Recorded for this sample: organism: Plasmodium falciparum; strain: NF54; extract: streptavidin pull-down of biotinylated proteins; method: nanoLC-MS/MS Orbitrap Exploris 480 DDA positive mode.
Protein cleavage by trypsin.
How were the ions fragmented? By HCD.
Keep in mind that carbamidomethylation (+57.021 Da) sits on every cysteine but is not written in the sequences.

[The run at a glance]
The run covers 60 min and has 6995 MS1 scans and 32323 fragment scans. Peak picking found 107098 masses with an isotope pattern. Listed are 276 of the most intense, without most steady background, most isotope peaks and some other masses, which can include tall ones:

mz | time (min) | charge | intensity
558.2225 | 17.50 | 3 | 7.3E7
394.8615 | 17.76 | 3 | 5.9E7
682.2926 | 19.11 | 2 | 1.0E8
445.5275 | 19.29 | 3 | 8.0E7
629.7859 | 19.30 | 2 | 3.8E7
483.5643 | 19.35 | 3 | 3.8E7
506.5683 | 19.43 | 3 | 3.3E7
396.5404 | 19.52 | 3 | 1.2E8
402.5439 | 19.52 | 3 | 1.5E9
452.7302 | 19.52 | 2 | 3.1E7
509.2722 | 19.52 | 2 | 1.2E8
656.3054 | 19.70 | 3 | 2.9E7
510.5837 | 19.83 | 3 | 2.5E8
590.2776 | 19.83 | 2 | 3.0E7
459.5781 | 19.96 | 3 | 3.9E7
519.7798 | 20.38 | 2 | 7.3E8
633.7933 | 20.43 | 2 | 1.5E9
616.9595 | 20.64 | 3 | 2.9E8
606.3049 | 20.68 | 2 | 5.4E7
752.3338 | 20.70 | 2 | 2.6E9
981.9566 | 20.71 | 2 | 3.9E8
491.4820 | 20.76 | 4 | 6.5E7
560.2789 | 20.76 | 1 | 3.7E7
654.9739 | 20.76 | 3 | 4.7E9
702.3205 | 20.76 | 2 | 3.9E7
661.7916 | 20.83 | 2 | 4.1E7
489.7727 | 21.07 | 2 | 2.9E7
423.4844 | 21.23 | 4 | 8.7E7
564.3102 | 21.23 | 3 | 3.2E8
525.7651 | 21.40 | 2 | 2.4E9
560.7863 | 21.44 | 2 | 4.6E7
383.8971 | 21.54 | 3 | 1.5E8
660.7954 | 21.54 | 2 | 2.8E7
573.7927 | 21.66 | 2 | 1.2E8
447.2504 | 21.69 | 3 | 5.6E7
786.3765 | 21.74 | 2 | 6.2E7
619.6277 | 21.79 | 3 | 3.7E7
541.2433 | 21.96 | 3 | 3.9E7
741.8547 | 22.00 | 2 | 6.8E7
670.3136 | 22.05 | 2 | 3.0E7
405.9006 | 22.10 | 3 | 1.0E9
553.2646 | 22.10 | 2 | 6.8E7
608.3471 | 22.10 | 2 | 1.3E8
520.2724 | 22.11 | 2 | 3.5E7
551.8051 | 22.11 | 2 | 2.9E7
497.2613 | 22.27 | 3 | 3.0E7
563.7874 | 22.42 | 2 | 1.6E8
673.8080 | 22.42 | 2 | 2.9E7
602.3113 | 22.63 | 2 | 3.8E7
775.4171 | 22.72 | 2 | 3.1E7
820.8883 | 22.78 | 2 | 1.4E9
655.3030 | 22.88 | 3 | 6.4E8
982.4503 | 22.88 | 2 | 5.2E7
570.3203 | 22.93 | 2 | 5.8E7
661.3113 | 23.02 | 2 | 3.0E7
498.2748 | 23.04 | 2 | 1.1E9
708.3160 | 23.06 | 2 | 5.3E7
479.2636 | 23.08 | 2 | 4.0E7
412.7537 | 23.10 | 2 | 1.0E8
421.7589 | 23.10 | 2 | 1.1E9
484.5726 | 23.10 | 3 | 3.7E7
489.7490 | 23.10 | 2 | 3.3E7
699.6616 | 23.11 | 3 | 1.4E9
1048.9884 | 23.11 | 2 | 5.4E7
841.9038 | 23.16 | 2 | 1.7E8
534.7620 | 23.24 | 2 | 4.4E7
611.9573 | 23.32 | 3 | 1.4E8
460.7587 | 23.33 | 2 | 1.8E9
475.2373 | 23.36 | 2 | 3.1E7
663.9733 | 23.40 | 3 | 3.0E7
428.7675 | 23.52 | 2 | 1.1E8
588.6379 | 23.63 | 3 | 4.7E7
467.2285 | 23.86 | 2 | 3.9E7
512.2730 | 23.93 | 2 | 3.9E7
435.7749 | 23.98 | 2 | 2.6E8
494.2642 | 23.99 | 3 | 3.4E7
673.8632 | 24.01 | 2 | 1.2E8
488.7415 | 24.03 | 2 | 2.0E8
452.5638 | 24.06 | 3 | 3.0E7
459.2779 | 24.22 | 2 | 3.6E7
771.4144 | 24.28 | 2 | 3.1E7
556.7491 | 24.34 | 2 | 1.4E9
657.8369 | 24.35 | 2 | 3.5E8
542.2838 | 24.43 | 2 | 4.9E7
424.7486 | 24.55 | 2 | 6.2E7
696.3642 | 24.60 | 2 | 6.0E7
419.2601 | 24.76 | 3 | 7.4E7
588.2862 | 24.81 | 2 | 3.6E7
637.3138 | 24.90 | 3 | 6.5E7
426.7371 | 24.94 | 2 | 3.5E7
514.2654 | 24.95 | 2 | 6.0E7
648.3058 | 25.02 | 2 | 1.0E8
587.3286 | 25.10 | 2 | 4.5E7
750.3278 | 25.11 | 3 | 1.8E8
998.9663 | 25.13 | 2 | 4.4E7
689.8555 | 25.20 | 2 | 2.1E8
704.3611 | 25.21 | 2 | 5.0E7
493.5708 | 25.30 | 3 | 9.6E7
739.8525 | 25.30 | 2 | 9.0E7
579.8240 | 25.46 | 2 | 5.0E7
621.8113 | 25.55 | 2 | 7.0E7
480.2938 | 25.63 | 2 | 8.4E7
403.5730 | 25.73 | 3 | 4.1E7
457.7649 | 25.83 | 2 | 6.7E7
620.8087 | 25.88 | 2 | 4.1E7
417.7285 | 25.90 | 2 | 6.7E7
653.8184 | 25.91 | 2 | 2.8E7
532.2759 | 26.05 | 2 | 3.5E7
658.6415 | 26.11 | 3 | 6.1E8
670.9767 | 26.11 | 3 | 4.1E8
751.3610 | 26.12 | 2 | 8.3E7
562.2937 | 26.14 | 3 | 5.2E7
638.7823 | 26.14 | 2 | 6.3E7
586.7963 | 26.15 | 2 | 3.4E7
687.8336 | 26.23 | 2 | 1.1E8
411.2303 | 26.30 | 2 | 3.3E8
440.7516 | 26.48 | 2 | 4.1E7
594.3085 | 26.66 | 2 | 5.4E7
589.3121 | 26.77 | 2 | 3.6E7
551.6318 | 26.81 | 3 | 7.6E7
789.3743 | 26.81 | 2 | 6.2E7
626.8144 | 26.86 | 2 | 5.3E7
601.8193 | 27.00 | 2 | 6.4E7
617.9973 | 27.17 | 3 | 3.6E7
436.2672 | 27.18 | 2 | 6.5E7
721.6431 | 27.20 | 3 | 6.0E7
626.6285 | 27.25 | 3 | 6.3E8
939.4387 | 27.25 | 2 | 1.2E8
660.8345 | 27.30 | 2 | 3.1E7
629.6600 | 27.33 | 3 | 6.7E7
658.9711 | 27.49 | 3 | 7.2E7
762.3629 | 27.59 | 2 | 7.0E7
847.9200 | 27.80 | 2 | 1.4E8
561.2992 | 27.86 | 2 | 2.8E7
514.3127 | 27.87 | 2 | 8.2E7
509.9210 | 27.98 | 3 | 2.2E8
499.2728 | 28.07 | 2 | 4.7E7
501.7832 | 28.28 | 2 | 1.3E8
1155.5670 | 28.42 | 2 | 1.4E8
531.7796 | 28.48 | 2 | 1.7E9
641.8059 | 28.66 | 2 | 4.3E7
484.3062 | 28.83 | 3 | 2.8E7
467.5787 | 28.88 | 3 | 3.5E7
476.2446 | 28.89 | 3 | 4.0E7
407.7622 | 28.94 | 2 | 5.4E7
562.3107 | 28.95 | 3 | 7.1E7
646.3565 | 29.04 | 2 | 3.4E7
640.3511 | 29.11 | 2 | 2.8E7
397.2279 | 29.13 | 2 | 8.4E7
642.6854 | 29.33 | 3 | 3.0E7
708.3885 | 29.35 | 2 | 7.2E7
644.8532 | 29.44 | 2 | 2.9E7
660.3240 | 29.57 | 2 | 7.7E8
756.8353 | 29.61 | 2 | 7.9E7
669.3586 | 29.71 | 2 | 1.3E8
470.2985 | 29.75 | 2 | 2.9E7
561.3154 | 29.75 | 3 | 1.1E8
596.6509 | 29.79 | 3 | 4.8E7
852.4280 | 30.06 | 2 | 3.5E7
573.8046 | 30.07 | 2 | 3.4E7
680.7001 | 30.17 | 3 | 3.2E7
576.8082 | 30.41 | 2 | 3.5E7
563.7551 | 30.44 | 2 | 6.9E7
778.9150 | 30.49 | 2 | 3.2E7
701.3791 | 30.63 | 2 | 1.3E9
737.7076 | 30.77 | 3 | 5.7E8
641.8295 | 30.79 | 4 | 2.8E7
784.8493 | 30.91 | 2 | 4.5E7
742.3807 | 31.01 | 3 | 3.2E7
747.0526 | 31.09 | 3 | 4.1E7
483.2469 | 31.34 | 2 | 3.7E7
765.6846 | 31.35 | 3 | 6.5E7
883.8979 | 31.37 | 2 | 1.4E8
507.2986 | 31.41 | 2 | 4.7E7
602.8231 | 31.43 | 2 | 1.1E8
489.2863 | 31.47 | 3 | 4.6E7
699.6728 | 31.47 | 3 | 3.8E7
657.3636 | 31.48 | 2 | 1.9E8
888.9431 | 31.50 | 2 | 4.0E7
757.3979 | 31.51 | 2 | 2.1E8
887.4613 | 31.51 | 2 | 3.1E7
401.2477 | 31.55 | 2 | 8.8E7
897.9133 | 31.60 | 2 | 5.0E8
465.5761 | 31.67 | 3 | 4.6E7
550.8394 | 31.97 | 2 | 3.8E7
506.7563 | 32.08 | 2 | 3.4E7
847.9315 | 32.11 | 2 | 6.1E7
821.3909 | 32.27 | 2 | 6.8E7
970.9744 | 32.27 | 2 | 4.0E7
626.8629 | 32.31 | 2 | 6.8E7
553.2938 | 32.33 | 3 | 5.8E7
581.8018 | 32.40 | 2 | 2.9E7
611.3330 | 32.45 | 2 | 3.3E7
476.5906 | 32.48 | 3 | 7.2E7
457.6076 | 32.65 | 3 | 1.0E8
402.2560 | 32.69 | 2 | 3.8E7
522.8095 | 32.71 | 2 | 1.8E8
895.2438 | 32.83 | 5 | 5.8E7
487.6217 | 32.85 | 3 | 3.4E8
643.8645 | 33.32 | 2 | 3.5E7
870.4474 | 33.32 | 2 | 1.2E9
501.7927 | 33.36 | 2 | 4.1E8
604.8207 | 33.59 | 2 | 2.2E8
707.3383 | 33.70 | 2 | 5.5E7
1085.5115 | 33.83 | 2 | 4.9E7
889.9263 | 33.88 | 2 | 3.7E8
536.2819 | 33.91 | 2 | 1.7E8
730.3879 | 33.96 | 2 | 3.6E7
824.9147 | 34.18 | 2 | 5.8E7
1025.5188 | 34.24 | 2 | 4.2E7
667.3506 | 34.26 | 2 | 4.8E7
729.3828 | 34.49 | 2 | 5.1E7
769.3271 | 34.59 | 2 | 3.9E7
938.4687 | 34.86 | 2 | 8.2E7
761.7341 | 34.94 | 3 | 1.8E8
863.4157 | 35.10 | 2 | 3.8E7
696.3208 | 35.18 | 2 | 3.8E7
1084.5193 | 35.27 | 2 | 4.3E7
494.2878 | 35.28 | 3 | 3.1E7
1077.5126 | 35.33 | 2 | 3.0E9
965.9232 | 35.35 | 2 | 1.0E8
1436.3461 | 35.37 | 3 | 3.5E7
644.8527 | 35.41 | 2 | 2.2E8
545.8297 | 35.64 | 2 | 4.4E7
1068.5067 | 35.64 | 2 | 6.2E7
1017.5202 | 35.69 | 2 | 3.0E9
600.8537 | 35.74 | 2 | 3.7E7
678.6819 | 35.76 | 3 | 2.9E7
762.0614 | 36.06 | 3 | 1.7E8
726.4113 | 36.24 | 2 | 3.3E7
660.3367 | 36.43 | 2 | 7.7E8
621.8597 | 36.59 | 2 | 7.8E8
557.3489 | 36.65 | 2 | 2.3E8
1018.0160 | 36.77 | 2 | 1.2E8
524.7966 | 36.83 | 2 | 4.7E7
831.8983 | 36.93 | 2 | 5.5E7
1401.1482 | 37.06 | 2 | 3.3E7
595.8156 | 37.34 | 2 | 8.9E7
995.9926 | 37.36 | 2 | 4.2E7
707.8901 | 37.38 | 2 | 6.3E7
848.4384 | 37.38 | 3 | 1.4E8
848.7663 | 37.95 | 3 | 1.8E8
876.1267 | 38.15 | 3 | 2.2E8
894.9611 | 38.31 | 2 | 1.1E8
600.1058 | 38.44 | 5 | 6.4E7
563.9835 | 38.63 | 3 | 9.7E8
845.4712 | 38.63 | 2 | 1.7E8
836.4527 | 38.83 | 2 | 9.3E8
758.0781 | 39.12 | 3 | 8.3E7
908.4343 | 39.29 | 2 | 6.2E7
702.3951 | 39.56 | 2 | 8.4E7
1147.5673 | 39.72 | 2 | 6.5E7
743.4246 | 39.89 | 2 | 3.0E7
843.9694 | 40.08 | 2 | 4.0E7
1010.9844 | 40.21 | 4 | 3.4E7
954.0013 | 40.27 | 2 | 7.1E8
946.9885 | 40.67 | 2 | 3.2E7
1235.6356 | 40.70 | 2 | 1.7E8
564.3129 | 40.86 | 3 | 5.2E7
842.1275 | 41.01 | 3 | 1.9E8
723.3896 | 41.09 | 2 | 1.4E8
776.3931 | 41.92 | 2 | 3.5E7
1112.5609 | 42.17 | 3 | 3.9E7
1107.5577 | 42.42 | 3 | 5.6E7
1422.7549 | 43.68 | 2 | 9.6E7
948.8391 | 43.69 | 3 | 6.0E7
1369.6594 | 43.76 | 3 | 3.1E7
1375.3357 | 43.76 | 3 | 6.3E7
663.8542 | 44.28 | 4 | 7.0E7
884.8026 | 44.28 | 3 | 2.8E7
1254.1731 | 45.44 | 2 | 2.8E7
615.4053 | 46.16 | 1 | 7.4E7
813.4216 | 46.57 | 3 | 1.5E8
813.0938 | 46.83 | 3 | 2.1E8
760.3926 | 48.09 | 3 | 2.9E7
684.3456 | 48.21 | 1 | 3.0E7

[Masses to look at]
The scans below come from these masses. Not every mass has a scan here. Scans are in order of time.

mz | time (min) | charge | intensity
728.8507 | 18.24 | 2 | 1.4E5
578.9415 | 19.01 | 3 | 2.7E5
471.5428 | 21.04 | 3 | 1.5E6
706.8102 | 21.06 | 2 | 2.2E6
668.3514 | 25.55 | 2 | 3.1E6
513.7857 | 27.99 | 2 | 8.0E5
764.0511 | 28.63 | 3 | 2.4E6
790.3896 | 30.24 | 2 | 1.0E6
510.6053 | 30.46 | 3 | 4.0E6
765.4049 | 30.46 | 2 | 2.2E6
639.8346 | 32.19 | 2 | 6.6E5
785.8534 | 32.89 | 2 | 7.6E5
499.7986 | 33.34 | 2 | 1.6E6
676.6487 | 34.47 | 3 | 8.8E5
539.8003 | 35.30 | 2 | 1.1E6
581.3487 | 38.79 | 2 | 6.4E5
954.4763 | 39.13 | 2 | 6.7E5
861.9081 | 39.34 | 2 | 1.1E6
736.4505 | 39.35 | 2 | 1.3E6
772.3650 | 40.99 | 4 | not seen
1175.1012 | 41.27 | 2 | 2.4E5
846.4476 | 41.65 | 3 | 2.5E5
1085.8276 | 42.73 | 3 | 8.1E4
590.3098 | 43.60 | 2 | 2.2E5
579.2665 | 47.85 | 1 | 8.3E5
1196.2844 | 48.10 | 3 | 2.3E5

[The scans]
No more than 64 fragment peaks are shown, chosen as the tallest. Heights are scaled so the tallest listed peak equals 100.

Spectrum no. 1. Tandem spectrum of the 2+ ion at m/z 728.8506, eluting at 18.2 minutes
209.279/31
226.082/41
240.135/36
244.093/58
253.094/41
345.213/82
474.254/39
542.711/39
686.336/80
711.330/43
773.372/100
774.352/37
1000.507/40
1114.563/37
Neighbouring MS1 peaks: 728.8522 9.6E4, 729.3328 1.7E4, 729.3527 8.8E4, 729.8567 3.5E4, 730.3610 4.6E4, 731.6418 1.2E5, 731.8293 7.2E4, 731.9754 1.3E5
Proposed sequence: ENVNNISPDEPTK, confident
Interpreted peaks: 226.082 b2-18, 244.093 b2, 345.213 y3, 474.254 y4, 686.336 y6, 773.372 y7, 1000.507 y9

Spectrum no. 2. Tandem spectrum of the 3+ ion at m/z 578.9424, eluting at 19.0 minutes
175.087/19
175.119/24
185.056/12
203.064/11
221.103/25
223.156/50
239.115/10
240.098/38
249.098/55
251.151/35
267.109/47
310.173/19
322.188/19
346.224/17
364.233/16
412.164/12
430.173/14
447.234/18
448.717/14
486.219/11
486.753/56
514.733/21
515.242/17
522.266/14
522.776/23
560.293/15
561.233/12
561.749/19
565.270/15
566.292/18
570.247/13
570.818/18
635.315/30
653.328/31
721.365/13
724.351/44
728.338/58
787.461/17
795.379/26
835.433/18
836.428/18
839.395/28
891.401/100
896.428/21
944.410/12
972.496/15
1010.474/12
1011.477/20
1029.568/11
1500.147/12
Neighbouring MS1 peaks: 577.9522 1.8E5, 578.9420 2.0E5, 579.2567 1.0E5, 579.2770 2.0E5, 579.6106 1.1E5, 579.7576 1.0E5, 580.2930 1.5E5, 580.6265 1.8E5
Proposed sequence: HILSDSADTANYHYK, confident
Interpreted peaks: 223.156 a2, 251.151 b2, 310.173 y2, 346.224 b3-18, 364.233 b3, 447.234 y3, 448.717 y7^2+, 566.292 b5, 635.315 b6-18, 653.328 b6, 795.379 y6, 839.395 b8, 896.428 y7, 1011.477 b10

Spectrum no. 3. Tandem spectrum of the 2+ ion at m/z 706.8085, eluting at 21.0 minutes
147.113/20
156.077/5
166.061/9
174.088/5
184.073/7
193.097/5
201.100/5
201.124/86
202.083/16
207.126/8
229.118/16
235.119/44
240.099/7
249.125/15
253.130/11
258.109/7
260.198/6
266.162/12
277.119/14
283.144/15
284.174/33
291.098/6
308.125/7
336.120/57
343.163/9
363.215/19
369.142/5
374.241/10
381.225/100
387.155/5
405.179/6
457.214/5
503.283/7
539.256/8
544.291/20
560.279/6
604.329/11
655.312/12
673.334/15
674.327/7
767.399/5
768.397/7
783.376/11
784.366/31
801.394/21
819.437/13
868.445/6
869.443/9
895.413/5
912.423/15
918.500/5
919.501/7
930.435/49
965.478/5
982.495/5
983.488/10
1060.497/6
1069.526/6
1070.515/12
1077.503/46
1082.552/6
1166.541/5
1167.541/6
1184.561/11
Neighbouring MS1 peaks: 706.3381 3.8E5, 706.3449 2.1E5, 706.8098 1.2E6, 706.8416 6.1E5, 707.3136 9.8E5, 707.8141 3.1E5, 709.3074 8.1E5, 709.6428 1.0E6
Proposed sequence: DGYFEQEYPHK, confident
Interpreted peaks: 147.113 y1, 207.126 internal PH-28, 235.119 internal PH, 240.099 internal EQ-18, 249.125 internal FE-28, 258.109 internal EQ, 266.162 y2-18, 277.119 internal FE, 284.174 y2, 308.125 a3, 336.120 b3, 363.215 y3-18, 369.142 internal EQE-18, 381.225 y3, 387.155 internal EQE, 405.179 internal FEQ, 539.256 y8^2+, 544.291 y4, 673.334 y5, 783.376 y6-18, 784.366 y6-17, 801.394 y6, 912.423 y7-18, 930.435 y7, 1077.503 y8

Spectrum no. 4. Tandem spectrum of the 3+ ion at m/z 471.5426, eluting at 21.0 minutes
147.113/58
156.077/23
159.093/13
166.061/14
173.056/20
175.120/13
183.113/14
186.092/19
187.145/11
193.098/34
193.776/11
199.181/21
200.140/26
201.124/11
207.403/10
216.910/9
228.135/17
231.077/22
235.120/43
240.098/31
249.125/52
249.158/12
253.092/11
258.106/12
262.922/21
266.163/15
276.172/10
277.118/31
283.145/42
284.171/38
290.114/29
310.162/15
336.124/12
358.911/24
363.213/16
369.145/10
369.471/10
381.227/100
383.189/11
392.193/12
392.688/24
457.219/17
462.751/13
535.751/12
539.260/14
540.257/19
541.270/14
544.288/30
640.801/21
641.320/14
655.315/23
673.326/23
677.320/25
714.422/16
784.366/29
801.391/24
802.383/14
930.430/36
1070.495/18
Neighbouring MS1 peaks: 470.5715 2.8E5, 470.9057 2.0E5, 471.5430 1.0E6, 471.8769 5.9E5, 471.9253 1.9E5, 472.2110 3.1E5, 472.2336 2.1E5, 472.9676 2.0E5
The same neutral mass as scan 3, at another charge and at about the same time. Recurring here: scan 3's y1, y2, y3, y4, y5, y6, y7 and y8^2+.
Proposed sequence: DGYFEQEYPHK, confident
Interpreted peaks: 147.113 y1, 173.056 b2, 266.163 y2-18, 284.171 y2, 336.124 b3, 363.213 y3-18, 381.227 y3, 392.193 y6-18^2+, 392.688 y6-17^2+, 539.260 y8^2+, 544.288 y4, 655.315 y5-18, 673.326 y5, 784.366 y6-17, 801.391 y6, 930.430 y7

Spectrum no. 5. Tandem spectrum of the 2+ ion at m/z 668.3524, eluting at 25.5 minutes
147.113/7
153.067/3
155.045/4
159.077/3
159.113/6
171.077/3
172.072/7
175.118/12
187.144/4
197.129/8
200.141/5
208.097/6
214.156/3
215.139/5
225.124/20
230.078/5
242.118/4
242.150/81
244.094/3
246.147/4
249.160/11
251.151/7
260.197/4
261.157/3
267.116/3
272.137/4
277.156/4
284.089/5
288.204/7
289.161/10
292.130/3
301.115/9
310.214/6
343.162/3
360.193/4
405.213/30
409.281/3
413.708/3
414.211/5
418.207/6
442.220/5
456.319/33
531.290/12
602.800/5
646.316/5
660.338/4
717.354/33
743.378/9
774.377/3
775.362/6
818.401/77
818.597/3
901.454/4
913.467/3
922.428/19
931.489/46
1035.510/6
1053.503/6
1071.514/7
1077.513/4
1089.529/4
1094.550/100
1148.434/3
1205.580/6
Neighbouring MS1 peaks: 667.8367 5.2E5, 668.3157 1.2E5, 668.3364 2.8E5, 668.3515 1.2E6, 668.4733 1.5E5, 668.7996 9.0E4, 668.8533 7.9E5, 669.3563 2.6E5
Proposed sequence: LQYITGEIENR, confident
Interpreted peaks: 159.077 internal TG, 175.118 y1, 187.144 internal IT-28, 197.129 internal IT-18, 214.156 a2, 215.139 internal IT, 225.124 b2-17, 242.150 b2, 244.094 internal EN, 249.160 internal YI-28, 272.137 y2-17, 277.156 internal YI, 289.161 y2, 292.130 internal QY, 405.213 b3, 418.207 y3, 531.290 y4, 602.800 y10-18^2+, 660.338 y5, 717.354 y6, 818.401 y7, 901.454 b8-17, 913.467 y8-18, 931.489 y8, 1077.513 y9-17, 1094.550 y9, 1205.580 y10-17

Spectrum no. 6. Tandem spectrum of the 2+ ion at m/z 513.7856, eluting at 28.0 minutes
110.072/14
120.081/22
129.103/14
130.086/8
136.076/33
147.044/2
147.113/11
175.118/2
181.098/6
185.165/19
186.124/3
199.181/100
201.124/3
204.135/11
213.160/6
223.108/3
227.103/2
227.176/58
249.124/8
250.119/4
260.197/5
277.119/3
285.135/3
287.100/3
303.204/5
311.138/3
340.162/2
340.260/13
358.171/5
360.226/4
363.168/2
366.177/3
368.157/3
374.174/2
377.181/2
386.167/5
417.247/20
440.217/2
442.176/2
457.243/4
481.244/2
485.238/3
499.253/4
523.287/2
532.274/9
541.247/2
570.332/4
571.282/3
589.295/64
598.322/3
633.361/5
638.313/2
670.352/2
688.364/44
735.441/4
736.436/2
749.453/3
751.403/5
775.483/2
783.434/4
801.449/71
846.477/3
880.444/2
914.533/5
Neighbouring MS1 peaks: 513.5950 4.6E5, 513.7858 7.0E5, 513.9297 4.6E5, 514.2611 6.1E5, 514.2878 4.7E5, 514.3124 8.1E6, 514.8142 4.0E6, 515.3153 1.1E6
Proposed sequence: YQNTFLLK, possible
Interpreted peaks: 120.081 immonium F, 129.103 y1-18, 130.086 y1-17, 136.076 immonium Y, 147.113 y1, 260.197 y2, 735.441 y6, 846.477 y7-17, 880.444 b7
Further peaks fit a co-eluting peptide: LILVGDGGVGK (2+), giving 204.135 y2, 227.176 b2, 303.204 y3, 340.260 b3, 360.226 y4, 417.247 y5, 532.274 y6, 589.295 y7, 688.364 y8, 801.449 y9, 914.533 y10

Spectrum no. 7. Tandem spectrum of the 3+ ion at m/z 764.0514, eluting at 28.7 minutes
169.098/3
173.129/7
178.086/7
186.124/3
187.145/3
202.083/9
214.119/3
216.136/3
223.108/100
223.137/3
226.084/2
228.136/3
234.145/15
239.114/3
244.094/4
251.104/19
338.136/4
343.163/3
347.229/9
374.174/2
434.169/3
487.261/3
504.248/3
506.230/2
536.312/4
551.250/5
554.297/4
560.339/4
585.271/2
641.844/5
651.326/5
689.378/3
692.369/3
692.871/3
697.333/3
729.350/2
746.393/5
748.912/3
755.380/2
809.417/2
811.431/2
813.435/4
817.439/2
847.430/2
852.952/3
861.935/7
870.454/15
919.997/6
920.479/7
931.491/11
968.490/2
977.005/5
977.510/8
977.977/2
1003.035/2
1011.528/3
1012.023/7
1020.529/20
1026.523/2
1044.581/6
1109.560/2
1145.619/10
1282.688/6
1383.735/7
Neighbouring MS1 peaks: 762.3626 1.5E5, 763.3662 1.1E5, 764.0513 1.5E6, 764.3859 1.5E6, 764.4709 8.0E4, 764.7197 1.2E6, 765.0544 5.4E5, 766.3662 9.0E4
Proposed sequence: SYSNVNELTHTINQENVLSK, confident
Interpreted peaks: 186.124 internal NV-28, 202.083 internal SN, 214.119 internal NV, 216.136 y2-18, 223.108 a2, 226.084 internal NE-18, 228.136 internal IN, 234.145 y2, 239.114 internal TH, 244.094 internal NE, 251.104 b2, 338.136 b3, 343.163 internal VNE, 347.229 y3, 434.169 b4-18, 551.250 b5, 560.339 y5, 641.844 y11^2+, 689.378 y6, 692.369 y12^2+, 692.871 y12^2+ 13C, 748.912 y13^2+, 813.435 y14^2+, 817.439 y7, 861.935 y15-17^2+, 870.454 y15^2+, 919.997 y16^2+, 931.491 y8, 968.490 y17-17^2+, 977.005 y17^2+, 977.510 y17^2+ 13C, 1011.528 y18-18^2+, 1012.023 y18-17^2+, 1020.529 y18^2+, 1044.581 y9, 1145.619 y10, 1282.688 y11, 1383.735 y12

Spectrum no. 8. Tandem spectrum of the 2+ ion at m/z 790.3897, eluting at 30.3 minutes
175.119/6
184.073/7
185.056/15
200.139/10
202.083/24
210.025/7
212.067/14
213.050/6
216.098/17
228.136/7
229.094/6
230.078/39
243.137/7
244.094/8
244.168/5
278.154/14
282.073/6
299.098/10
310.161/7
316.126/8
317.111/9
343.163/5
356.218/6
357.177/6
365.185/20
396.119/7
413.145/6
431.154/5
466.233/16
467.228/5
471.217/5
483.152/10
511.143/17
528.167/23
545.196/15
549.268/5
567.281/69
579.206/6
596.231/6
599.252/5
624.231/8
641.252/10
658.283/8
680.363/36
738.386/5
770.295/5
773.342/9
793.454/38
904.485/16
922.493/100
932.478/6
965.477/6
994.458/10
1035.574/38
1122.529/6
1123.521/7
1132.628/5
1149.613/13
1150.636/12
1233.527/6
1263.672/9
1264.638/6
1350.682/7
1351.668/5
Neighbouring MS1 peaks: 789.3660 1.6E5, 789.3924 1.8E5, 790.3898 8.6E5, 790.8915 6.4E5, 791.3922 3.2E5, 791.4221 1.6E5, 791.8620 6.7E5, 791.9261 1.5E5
Proposed sequence: DNSNNIELITTSMK, confident
Interpreted peaks: 200.139 internal NI-28, 202.083 a2, 212.067 b2-18, 213.050 b2-17, 228.136 internal NI, 229.094 internal NN, 230.078 b2, 278.154 y2, 299.098 b3-18, 316.126 internal NSN, 317.111 b3, 356.218 internal IEL, 357.177 internal NIE, 365.185 y3, 413.145 b4-18, 431.154 b4, 466.233 y4, 471.217 internal NNIE, 528.167 b5-17, 545.196 b5, 549.268 y5-18, 567.281 y5, 641.252 b6-17, 658.283 b6, 680.363 y6, 770.295 b7-17, 793.454 y7, 904.485 y8-18, 922.493 y8, 1035.574 y9, 1149.613 y10, 1263.672 y11, 1350.682 y12

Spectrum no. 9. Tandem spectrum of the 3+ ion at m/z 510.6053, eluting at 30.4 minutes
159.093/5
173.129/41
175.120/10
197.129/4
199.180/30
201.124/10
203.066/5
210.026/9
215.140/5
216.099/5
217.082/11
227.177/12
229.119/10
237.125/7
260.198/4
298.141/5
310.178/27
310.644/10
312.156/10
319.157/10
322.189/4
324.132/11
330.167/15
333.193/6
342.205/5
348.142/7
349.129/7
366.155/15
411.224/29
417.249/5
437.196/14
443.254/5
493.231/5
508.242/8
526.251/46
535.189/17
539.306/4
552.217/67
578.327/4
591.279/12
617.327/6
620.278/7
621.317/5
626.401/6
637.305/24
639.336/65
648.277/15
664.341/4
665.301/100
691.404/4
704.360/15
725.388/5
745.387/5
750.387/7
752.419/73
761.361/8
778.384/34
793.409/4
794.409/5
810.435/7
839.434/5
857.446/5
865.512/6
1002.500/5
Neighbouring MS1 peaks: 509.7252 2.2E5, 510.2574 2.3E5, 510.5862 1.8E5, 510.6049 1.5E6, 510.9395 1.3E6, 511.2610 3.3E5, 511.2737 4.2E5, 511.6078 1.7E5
Proposed sequence: NNHADLILLDTYK, confident
Interpreted peaks: 199.180 internal LI-28, 201.124 internal DL-28, 217.082 internal DT, 227.177 internal LI, 229.119 internal DL, 310.178 y2, 312.156 internal LDT-18, 324.132 internal HAD, 330.167 internal LDT, 342.205 internal DLI, 348.142 b3-18, 349.129 b3-17, 366.155 b3, 411.224 y3, 443.254 internal LLDT, 493.231 internal LDTY, 508.242 y4-18, 526.251 y4, 535.189 b5-17, 552.217 b5, 637.305 a6, 639.336 y5, 648.277 b6-17, 665.301 b6, 750.387 a7, 752.419 y6, 761.361 b7-17, 778.384 b7, 865.512 y7

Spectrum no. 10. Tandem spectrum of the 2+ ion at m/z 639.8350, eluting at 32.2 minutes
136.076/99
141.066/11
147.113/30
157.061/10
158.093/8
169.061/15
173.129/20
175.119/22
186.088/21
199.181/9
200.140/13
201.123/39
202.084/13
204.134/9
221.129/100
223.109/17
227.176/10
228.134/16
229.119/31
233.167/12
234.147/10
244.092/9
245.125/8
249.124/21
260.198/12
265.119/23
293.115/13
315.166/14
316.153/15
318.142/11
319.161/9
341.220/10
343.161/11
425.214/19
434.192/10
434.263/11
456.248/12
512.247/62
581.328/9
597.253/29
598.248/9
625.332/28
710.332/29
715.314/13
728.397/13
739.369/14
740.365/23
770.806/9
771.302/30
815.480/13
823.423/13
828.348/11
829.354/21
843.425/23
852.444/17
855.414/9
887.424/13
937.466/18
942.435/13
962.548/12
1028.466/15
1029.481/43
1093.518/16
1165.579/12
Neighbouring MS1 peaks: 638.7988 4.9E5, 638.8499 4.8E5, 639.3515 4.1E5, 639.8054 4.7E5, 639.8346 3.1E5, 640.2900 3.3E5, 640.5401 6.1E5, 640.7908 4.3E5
Proposed sequence: IDINIIYDDGK, confident
Interpreted peaks: 136.076 immonium Y, 147.113 y1, 201.123 a2, 204.134 y2, 229.119 b2, 319.161 y3, 341.220 internal INI, 343.161 internal DIN, 434.192 y4, 456.248 b4, 597.253 y5, 710.332 y6, 823.423 y7, 937.466 y8, 1165.579 y10
Further peaks fit a co-eluting peptide: ANSYDFFSISK (2+), giving 186.088 b2, 234.147 y2, 434.263 y4, 581.328 y5, 728.397 y6, 843.425 y7, 1093.518 y9

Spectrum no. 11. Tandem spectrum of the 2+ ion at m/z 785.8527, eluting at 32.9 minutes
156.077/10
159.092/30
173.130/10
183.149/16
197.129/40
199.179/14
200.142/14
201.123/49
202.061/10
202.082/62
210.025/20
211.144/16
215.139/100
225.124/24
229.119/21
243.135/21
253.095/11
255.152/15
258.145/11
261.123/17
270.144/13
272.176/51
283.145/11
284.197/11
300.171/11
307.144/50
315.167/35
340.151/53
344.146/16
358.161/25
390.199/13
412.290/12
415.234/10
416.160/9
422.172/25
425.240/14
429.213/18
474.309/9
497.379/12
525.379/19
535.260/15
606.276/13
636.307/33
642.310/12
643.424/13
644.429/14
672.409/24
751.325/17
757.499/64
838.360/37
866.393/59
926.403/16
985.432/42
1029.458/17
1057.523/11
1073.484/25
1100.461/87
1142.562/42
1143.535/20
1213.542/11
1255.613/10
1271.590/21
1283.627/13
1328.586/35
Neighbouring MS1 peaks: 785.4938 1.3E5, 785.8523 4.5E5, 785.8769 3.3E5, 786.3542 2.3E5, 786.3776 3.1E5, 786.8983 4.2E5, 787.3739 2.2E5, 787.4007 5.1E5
Proposed sequence: EIDIDFSDTLDCK, confident
Interpreted peaks: 215.139 a2, 225.124 b2-18, 243.135 b2, 307.144 y2, 340.151 b3-18, 344.146 internal DID, 358.161 b3, 422.172 y3, 535.260 y4, 636.307 y5, 751.325 y6, 838.360 y7, 985.432 y8, 1100.461 y9, 1213.542 y10, 1328.586 y11

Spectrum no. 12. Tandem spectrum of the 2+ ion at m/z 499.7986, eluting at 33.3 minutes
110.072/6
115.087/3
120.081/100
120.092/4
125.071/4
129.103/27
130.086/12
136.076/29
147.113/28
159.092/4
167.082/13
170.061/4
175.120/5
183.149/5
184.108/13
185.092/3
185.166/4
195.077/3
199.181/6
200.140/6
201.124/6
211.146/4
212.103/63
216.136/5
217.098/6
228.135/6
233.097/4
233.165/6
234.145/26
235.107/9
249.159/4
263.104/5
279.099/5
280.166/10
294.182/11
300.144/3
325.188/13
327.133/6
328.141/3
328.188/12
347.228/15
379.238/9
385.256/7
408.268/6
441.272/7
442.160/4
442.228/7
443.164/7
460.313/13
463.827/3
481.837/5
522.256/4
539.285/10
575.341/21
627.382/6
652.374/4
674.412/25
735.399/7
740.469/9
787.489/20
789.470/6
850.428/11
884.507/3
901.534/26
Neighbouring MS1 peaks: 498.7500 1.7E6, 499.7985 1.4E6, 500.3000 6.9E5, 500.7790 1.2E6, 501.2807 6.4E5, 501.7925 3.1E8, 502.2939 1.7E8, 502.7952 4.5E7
Proposed sequence: PNIVDILSK, confident
Interpreted peaks: 129.103 y1-18, 130.086 y1-17, 147.113 y1, 184.108 a2, 195.077 b2-17, 200.140 internal NI-28, 201.124 internal LS, 212.103 b2, 216.136 y2-18, 228.135 internal NI, 234.145 y2, 325.188 b3, 328.188 internal IVD, 347.228 y3, 441.272 internal IVDI, 442.228 internal NIVD, 460.313 y4, 522.256 b5-17, 539.285 b5, 575.341 y5, 652.374 b6, 674.412 y6, 787.489 y7, 884.507 y8-17, 901.534 y8

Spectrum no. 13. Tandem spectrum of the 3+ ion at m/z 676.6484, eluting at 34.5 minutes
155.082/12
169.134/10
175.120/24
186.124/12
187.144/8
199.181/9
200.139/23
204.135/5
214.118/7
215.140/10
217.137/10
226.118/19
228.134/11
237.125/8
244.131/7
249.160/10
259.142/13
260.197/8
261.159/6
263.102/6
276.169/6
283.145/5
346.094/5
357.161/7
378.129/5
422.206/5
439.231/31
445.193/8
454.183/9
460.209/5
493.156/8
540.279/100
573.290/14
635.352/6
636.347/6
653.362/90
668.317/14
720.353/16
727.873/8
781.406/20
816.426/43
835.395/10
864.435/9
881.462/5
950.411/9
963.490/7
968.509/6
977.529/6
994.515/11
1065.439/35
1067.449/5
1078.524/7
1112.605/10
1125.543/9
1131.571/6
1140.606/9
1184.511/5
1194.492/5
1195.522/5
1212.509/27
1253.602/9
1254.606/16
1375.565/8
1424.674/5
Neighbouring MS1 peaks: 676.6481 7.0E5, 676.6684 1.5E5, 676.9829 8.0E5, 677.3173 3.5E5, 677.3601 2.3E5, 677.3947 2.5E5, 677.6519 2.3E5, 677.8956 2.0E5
Proposed sequence: KDSELFDDDFYLTYTR, confident
Interpreted peaks: 175.120 y1, 187.144 internal LT-28, 215.140 internal LT, 226.118 b2-18, 244.131 b2, 259.142 y2-17, 261.159 internal LF, 263.102 internal FD, 276.169 y2, 378.129 internal FDD, 422.206 y3-17, 439.231 y3, 445.193 internal DSEL, 460.209 b4, 493.156 internal FDDD, 540.279 y4, 573.290 b5, 635.352 y5-18, 636.347 y5-17, 653.362 y5, 720.353 b6, 816.426 y6, 835.395 b7, 950.411 b8, 963.490 y7, 1065.439 b9, 1078.524 y8, 1184.511 a10, 1194.492 b10-18, 1212.509 b10, 1375.565 b11

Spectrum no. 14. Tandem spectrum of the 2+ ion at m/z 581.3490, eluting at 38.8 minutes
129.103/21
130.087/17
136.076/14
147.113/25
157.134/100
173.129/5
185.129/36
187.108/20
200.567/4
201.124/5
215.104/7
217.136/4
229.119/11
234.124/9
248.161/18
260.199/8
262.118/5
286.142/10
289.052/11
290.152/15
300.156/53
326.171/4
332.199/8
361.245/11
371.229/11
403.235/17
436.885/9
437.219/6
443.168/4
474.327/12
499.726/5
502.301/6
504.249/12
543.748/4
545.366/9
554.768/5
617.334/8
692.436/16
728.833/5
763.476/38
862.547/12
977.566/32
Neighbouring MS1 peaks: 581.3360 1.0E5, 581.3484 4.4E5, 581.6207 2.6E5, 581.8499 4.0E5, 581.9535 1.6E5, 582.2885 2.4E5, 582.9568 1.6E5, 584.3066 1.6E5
Proposed sequence: ALDVAFALITK, confident
Interpreted peaks: 129.103 y1-18, 130.087 y1-17, 147.113 y1, 157.134 a2, 185.129 b2, 187.108 internal DV-28, 201.124 internal LD-28, 215.104 internal DV, 229.119 internal LD, 248.161 y2, 286.142 internal DVA, 290.152 internal AFA, 300.156 b3, 332.199 internal FAL, 361.245 y3, 403.235 internal AFAL, 474.327 y4, 545.366 y5, 617.334 b6, 692.436 y6, 763.476 y7, 862.547 y8, 977.566 y9

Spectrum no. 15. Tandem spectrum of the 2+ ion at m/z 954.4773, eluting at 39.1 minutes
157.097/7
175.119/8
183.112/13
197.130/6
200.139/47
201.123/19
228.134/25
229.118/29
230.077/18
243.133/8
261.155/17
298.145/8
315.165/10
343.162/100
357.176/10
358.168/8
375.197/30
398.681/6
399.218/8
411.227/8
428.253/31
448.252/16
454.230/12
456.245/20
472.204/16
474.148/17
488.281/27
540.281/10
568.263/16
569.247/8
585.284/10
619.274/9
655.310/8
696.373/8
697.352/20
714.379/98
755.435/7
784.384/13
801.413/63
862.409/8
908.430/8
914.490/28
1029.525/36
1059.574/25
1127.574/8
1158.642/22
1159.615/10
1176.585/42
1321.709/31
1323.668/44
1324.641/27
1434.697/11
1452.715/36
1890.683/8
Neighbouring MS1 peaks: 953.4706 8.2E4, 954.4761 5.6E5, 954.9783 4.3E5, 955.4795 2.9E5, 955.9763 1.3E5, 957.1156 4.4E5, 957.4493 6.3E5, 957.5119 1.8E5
Proposed sequence: LDNIEFFDISPELNNK, confident
Interpreted peaks: 200.139 internal NI-28, 201.123 a2, 228.134 internal NI, 229.118 b2, 230.077 internal DN, 243.133 internal IE, 261.155 y2, 315.165 a3, 343.162 b3, 357.176 internal NIE, 358.168 y3-17, 375.197 y3, 428.253 a4, 454.230 internal PELN, 456.245 b4, 472.204 internal DNIE, 488.281 y4, 568.263 b5-17, 585.284 b5, 696.373 y6-18, 697.352 y6-17, 714.379 y6, 784.384 y7-17, 801.413 y7, 862.409 b7-17, 914.490 y8, 1029.525 y9, 1176.585 y10, 1323.668 y11, 1434.697 y12-18, 1452.715 y12

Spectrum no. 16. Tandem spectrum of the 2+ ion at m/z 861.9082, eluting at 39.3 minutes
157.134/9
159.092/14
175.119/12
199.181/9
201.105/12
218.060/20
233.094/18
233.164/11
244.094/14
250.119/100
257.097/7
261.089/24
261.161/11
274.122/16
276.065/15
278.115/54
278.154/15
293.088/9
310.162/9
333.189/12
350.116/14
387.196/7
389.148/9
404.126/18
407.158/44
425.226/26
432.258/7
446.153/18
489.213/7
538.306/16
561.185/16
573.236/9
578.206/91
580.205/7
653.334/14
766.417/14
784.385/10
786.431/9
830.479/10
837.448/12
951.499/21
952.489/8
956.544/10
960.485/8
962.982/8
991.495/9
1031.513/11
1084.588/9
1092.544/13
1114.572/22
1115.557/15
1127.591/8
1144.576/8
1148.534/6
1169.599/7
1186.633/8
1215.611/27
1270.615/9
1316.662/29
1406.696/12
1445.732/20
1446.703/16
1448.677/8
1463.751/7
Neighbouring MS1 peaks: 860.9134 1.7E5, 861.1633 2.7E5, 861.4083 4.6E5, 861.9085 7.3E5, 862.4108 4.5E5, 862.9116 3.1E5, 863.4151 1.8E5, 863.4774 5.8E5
Proposed sequence: NYETTYNALDIFMK, confident
Interpreted peaks: 233.164 internal IF-28, 250.119 a2, 261.089 b2-17, 261.161 internal IF, 278.115 b2, 278.154 y2, 389.148 b3-18, 407.158 b3, 425.226 y3, 538.306 y4, 653.334 y5, 766.417 y6, 837.448 y7, 951.499 y8, 1114.572 y9, 1215.611 y10, 1316.662 y11

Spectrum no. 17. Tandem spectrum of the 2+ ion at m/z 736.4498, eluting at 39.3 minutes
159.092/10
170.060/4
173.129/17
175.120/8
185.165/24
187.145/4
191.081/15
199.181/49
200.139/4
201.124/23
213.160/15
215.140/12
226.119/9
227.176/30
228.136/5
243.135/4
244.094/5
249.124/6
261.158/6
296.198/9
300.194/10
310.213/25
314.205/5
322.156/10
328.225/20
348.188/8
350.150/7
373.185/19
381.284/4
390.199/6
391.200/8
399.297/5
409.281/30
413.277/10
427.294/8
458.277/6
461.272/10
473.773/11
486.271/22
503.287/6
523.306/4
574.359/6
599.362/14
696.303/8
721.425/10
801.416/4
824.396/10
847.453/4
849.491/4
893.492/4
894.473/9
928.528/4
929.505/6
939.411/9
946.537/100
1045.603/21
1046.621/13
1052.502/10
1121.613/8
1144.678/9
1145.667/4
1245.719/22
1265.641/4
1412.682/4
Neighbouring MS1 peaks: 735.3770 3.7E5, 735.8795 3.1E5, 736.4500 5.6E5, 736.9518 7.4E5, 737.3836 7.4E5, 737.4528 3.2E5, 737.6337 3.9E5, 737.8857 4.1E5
Proposed sequence: IITVVPQFIISNK, confident
Interpreted peaks: 173.129 internal TV-28, 187.145 internal IT-28, 199.181 a2, 201.124 internal TV, 215.140 internal IT, 226.119 internal PQ, 227.176 b2, 261.158 y2, 296.198 internal VVP, 300.194 internal TVV, 310.213 b3-18, 328.225 b3, 348.188 y3, 373.185 internal PQF, 399.297 a4, 409.281 b4-18, 413.277 internal ITVV, 427.294 b4, 461.272 y4, 473.773 y8^2+, 486.271 internal PQFI, 523.306 y9^2+, 574.359 y5, 721.425 y6, 849.491 y7, 928.528 y8-18, 929.505 y8-17, 946.537 y8, 1045.603 y9, 1144.678 y10, 1245.719 y11

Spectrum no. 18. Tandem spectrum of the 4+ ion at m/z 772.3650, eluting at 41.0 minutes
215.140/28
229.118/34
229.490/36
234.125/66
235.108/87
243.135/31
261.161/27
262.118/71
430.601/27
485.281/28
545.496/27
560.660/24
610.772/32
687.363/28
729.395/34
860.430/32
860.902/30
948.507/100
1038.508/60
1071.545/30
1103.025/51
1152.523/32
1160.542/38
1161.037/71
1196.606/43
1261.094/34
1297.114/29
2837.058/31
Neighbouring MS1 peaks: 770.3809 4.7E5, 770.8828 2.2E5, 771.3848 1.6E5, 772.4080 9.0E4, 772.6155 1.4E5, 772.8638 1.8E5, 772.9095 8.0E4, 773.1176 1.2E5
Proposed sequence: SFNFASLDENIEEEIKNMDKDDQNLK, possible
Interpreted peaks: 235.108 b2, 243.135 y4-17^2+, 485.281 y4-17, 610.772 y10^2+, 860.430 y7, 1038.508 y17^2+, 1103.025 y18^2+, 1160.542 y19^2+, 1161.037 y19^2+ 13C

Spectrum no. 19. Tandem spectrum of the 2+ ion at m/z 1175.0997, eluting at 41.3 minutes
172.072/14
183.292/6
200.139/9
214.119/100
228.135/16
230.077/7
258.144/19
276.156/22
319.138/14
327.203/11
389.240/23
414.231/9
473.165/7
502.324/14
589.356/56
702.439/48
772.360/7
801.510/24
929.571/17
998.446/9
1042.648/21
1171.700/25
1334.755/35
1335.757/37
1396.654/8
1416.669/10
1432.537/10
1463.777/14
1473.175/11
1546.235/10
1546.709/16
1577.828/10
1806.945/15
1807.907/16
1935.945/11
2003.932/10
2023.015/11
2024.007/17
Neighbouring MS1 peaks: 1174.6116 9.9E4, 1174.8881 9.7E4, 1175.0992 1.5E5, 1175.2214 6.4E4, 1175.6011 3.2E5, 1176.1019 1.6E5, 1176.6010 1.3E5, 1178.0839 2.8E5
Proposed sequence: VNISENDNEYELQVISLIEK, confident
Interpreted peaks: 200.139 internal NI-28, 214.119 b2, 228.135 internal NI, 230.077 internal ND, 258.144 y2-18, 276.156 y2, 327.203 b3, 389.240 y3, 414.231 b4, 473.165 internal ENDN, 502.324 y4, 589.356 y5, 702.439 y6, 772.360 b7, 801.510 y7, 929.571 y8, 1042.648 y9, 1171.700 y10, 1334.755 y11, 1335.757 y11 13C, 1463.777 y12, 1577.828 y13, 1806.945 y15, 1935.945 y16, 2023.015 y17, 2024.007 y17 13C

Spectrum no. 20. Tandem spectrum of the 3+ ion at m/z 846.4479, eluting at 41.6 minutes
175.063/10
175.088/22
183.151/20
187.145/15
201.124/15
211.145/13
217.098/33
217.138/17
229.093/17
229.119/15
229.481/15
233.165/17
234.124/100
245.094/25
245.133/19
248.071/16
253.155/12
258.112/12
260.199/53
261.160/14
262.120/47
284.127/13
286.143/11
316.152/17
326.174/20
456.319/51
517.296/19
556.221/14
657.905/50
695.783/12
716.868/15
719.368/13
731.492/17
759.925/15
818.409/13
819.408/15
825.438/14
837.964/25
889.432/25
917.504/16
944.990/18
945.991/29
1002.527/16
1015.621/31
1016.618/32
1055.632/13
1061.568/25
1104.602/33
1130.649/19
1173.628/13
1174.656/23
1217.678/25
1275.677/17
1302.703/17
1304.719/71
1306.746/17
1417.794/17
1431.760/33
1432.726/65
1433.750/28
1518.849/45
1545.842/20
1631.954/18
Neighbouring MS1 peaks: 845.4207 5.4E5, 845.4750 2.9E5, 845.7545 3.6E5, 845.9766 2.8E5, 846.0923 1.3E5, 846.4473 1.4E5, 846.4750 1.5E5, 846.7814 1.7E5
Proposed sequence: NFNNTSDLITLSLDEEFKPVLK, probable
Interpreted peaks: 234.124 a2, 245.094 b2-17, 260.199 y2, 262.120 b2, 316.152 internal SDL, 456.319 y4, 731.492 y6, 759.925 y13^2+, 1104.602 y9, 1217.678 y10, 1304.719 y11, 1417.794 y12, 1433.750 b13, 1518.849 y13, 1631.954 y14

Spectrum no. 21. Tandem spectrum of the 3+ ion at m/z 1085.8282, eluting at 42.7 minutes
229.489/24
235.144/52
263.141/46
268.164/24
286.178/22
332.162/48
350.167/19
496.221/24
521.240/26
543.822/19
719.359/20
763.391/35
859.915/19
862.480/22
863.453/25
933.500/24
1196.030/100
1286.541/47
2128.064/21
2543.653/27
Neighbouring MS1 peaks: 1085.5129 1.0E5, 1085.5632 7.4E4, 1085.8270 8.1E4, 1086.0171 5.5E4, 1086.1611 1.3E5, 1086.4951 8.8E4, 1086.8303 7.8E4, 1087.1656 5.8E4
Proposed sequence: YVSVVMADPPWDIHMDLPYGTMTDNEMK, possible
Interpreted peaks: 235.144 a2, 263.141 b2, 268.164 internal VSV-18, 286.178 internal VSV, 332.162 b3-18, 350.167 b3, 496.221 internal DPPW, 521.240 y4, 1196.030 y20^2+, 1286.541 y11

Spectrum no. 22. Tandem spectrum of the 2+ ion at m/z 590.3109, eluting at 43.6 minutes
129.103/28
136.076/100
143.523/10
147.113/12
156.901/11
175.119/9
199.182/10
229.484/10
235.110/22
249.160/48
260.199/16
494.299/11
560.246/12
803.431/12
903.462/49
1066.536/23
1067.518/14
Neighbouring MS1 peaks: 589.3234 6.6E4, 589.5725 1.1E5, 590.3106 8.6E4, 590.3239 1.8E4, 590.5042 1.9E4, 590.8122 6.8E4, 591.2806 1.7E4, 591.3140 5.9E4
Proposed sequence: IYDFFSFIK, probable
Interpreted peaks: 129.103 y1-18, 136.076 immonium Y, 147.113 y1, 235.110 internal FS, 249.160 a2, 260.199 y2, 494.299 y4, 903.462 y7, 1066.536 y8

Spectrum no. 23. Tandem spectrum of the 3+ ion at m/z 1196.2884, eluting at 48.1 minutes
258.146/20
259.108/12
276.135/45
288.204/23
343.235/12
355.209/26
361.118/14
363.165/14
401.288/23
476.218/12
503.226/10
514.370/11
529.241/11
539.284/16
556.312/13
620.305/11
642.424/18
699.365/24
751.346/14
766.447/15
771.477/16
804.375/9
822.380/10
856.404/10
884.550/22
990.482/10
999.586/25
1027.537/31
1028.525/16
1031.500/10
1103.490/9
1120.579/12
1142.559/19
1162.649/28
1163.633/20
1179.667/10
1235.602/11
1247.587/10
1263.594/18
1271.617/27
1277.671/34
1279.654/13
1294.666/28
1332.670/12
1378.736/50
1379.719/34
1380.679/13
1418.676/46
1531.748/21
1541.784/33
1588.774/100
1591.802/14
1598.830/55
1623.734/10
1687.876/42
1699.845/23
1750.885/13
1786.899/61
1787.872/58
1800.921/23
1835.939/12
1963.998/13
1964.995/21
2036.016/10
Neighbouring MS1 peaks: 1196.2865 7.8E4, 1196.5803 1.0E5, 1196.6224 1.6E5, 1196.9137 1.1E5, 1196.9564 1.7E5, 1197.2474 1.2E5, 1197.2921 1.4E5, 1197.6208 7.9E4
Proposed sequence: SIGIANPISLNVNSYGTVSTGYTDYDLEQIILR, confident
Interpreted peaks: 258.146 b3, 288.204 y2, 401.288 y3, 514.370 y4, 539.284 b6-17, 556.312 b6, 642.424 y5, 766.447 b8, 771.477 y6, 884.550 y7, 999.586 y8, 1162.649 y9, 1179.667 b12, 1277.671 y10, 1378.736 y11, 1541.784 y12, 1598.830 y13, 1699.845 y14, 1786.899 y15, 1800.921 b18

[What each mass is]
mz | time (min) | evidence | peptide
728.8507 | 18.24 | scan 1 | ENVNNISPDEPTK
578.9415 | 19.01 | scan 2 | HILSDSADTANYHYK
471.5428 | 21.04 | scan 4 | DGYFEQEYPHK
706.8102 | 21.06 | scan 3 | DGYFEQEYPHK
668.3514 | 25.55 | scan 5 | LQYITGEIENR
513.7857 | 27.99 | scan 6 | YQNTFLLK (uncertain)
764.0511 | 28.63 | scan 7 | SYSNVNELTHTINQENVLSK
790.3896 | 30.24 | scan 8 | DNSNNIELITTSMK
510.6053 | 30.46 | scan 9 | NNHADLILLDTYK
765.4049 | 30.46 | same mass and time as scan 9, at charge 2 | NNHADLILLDTYK
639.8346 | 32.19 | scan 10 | IDINIIYDDGK
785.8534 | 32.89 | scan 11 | EIDIDFSDTLDCK
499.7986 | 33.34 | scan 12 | PNIVDILSK
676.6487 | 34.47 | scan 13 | KDSELFDDDFYLTYTR
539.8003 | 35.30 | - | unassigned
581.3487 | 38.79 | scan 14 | ALDVAFALITK
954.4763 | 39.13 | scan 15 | LDNIEFFDISPELNNK
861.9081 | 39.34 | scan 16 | NYETTYNALDIFMK
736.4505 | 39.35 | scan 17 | IITVVPQFIISNK
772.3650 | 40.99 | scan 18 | SFNFASLDENIEEEIKNMDKDDQNLK (uncertain)
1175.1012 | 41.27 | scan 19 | VNISENDNEYELQVISLIEK
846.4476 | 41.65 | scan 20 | NFNNTSDLITLSLDEEFKPVLK
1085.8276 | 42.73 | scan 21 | YVSVVMADPPWDIHMDLPYGTMTDNEMK (uncertain)
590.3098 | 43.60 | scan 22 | IYDFFSFIK
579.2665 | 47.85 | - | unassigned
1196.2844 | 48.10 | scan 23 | SIGIANPISLNVNSYGTVSTGYTDYDLEQIILR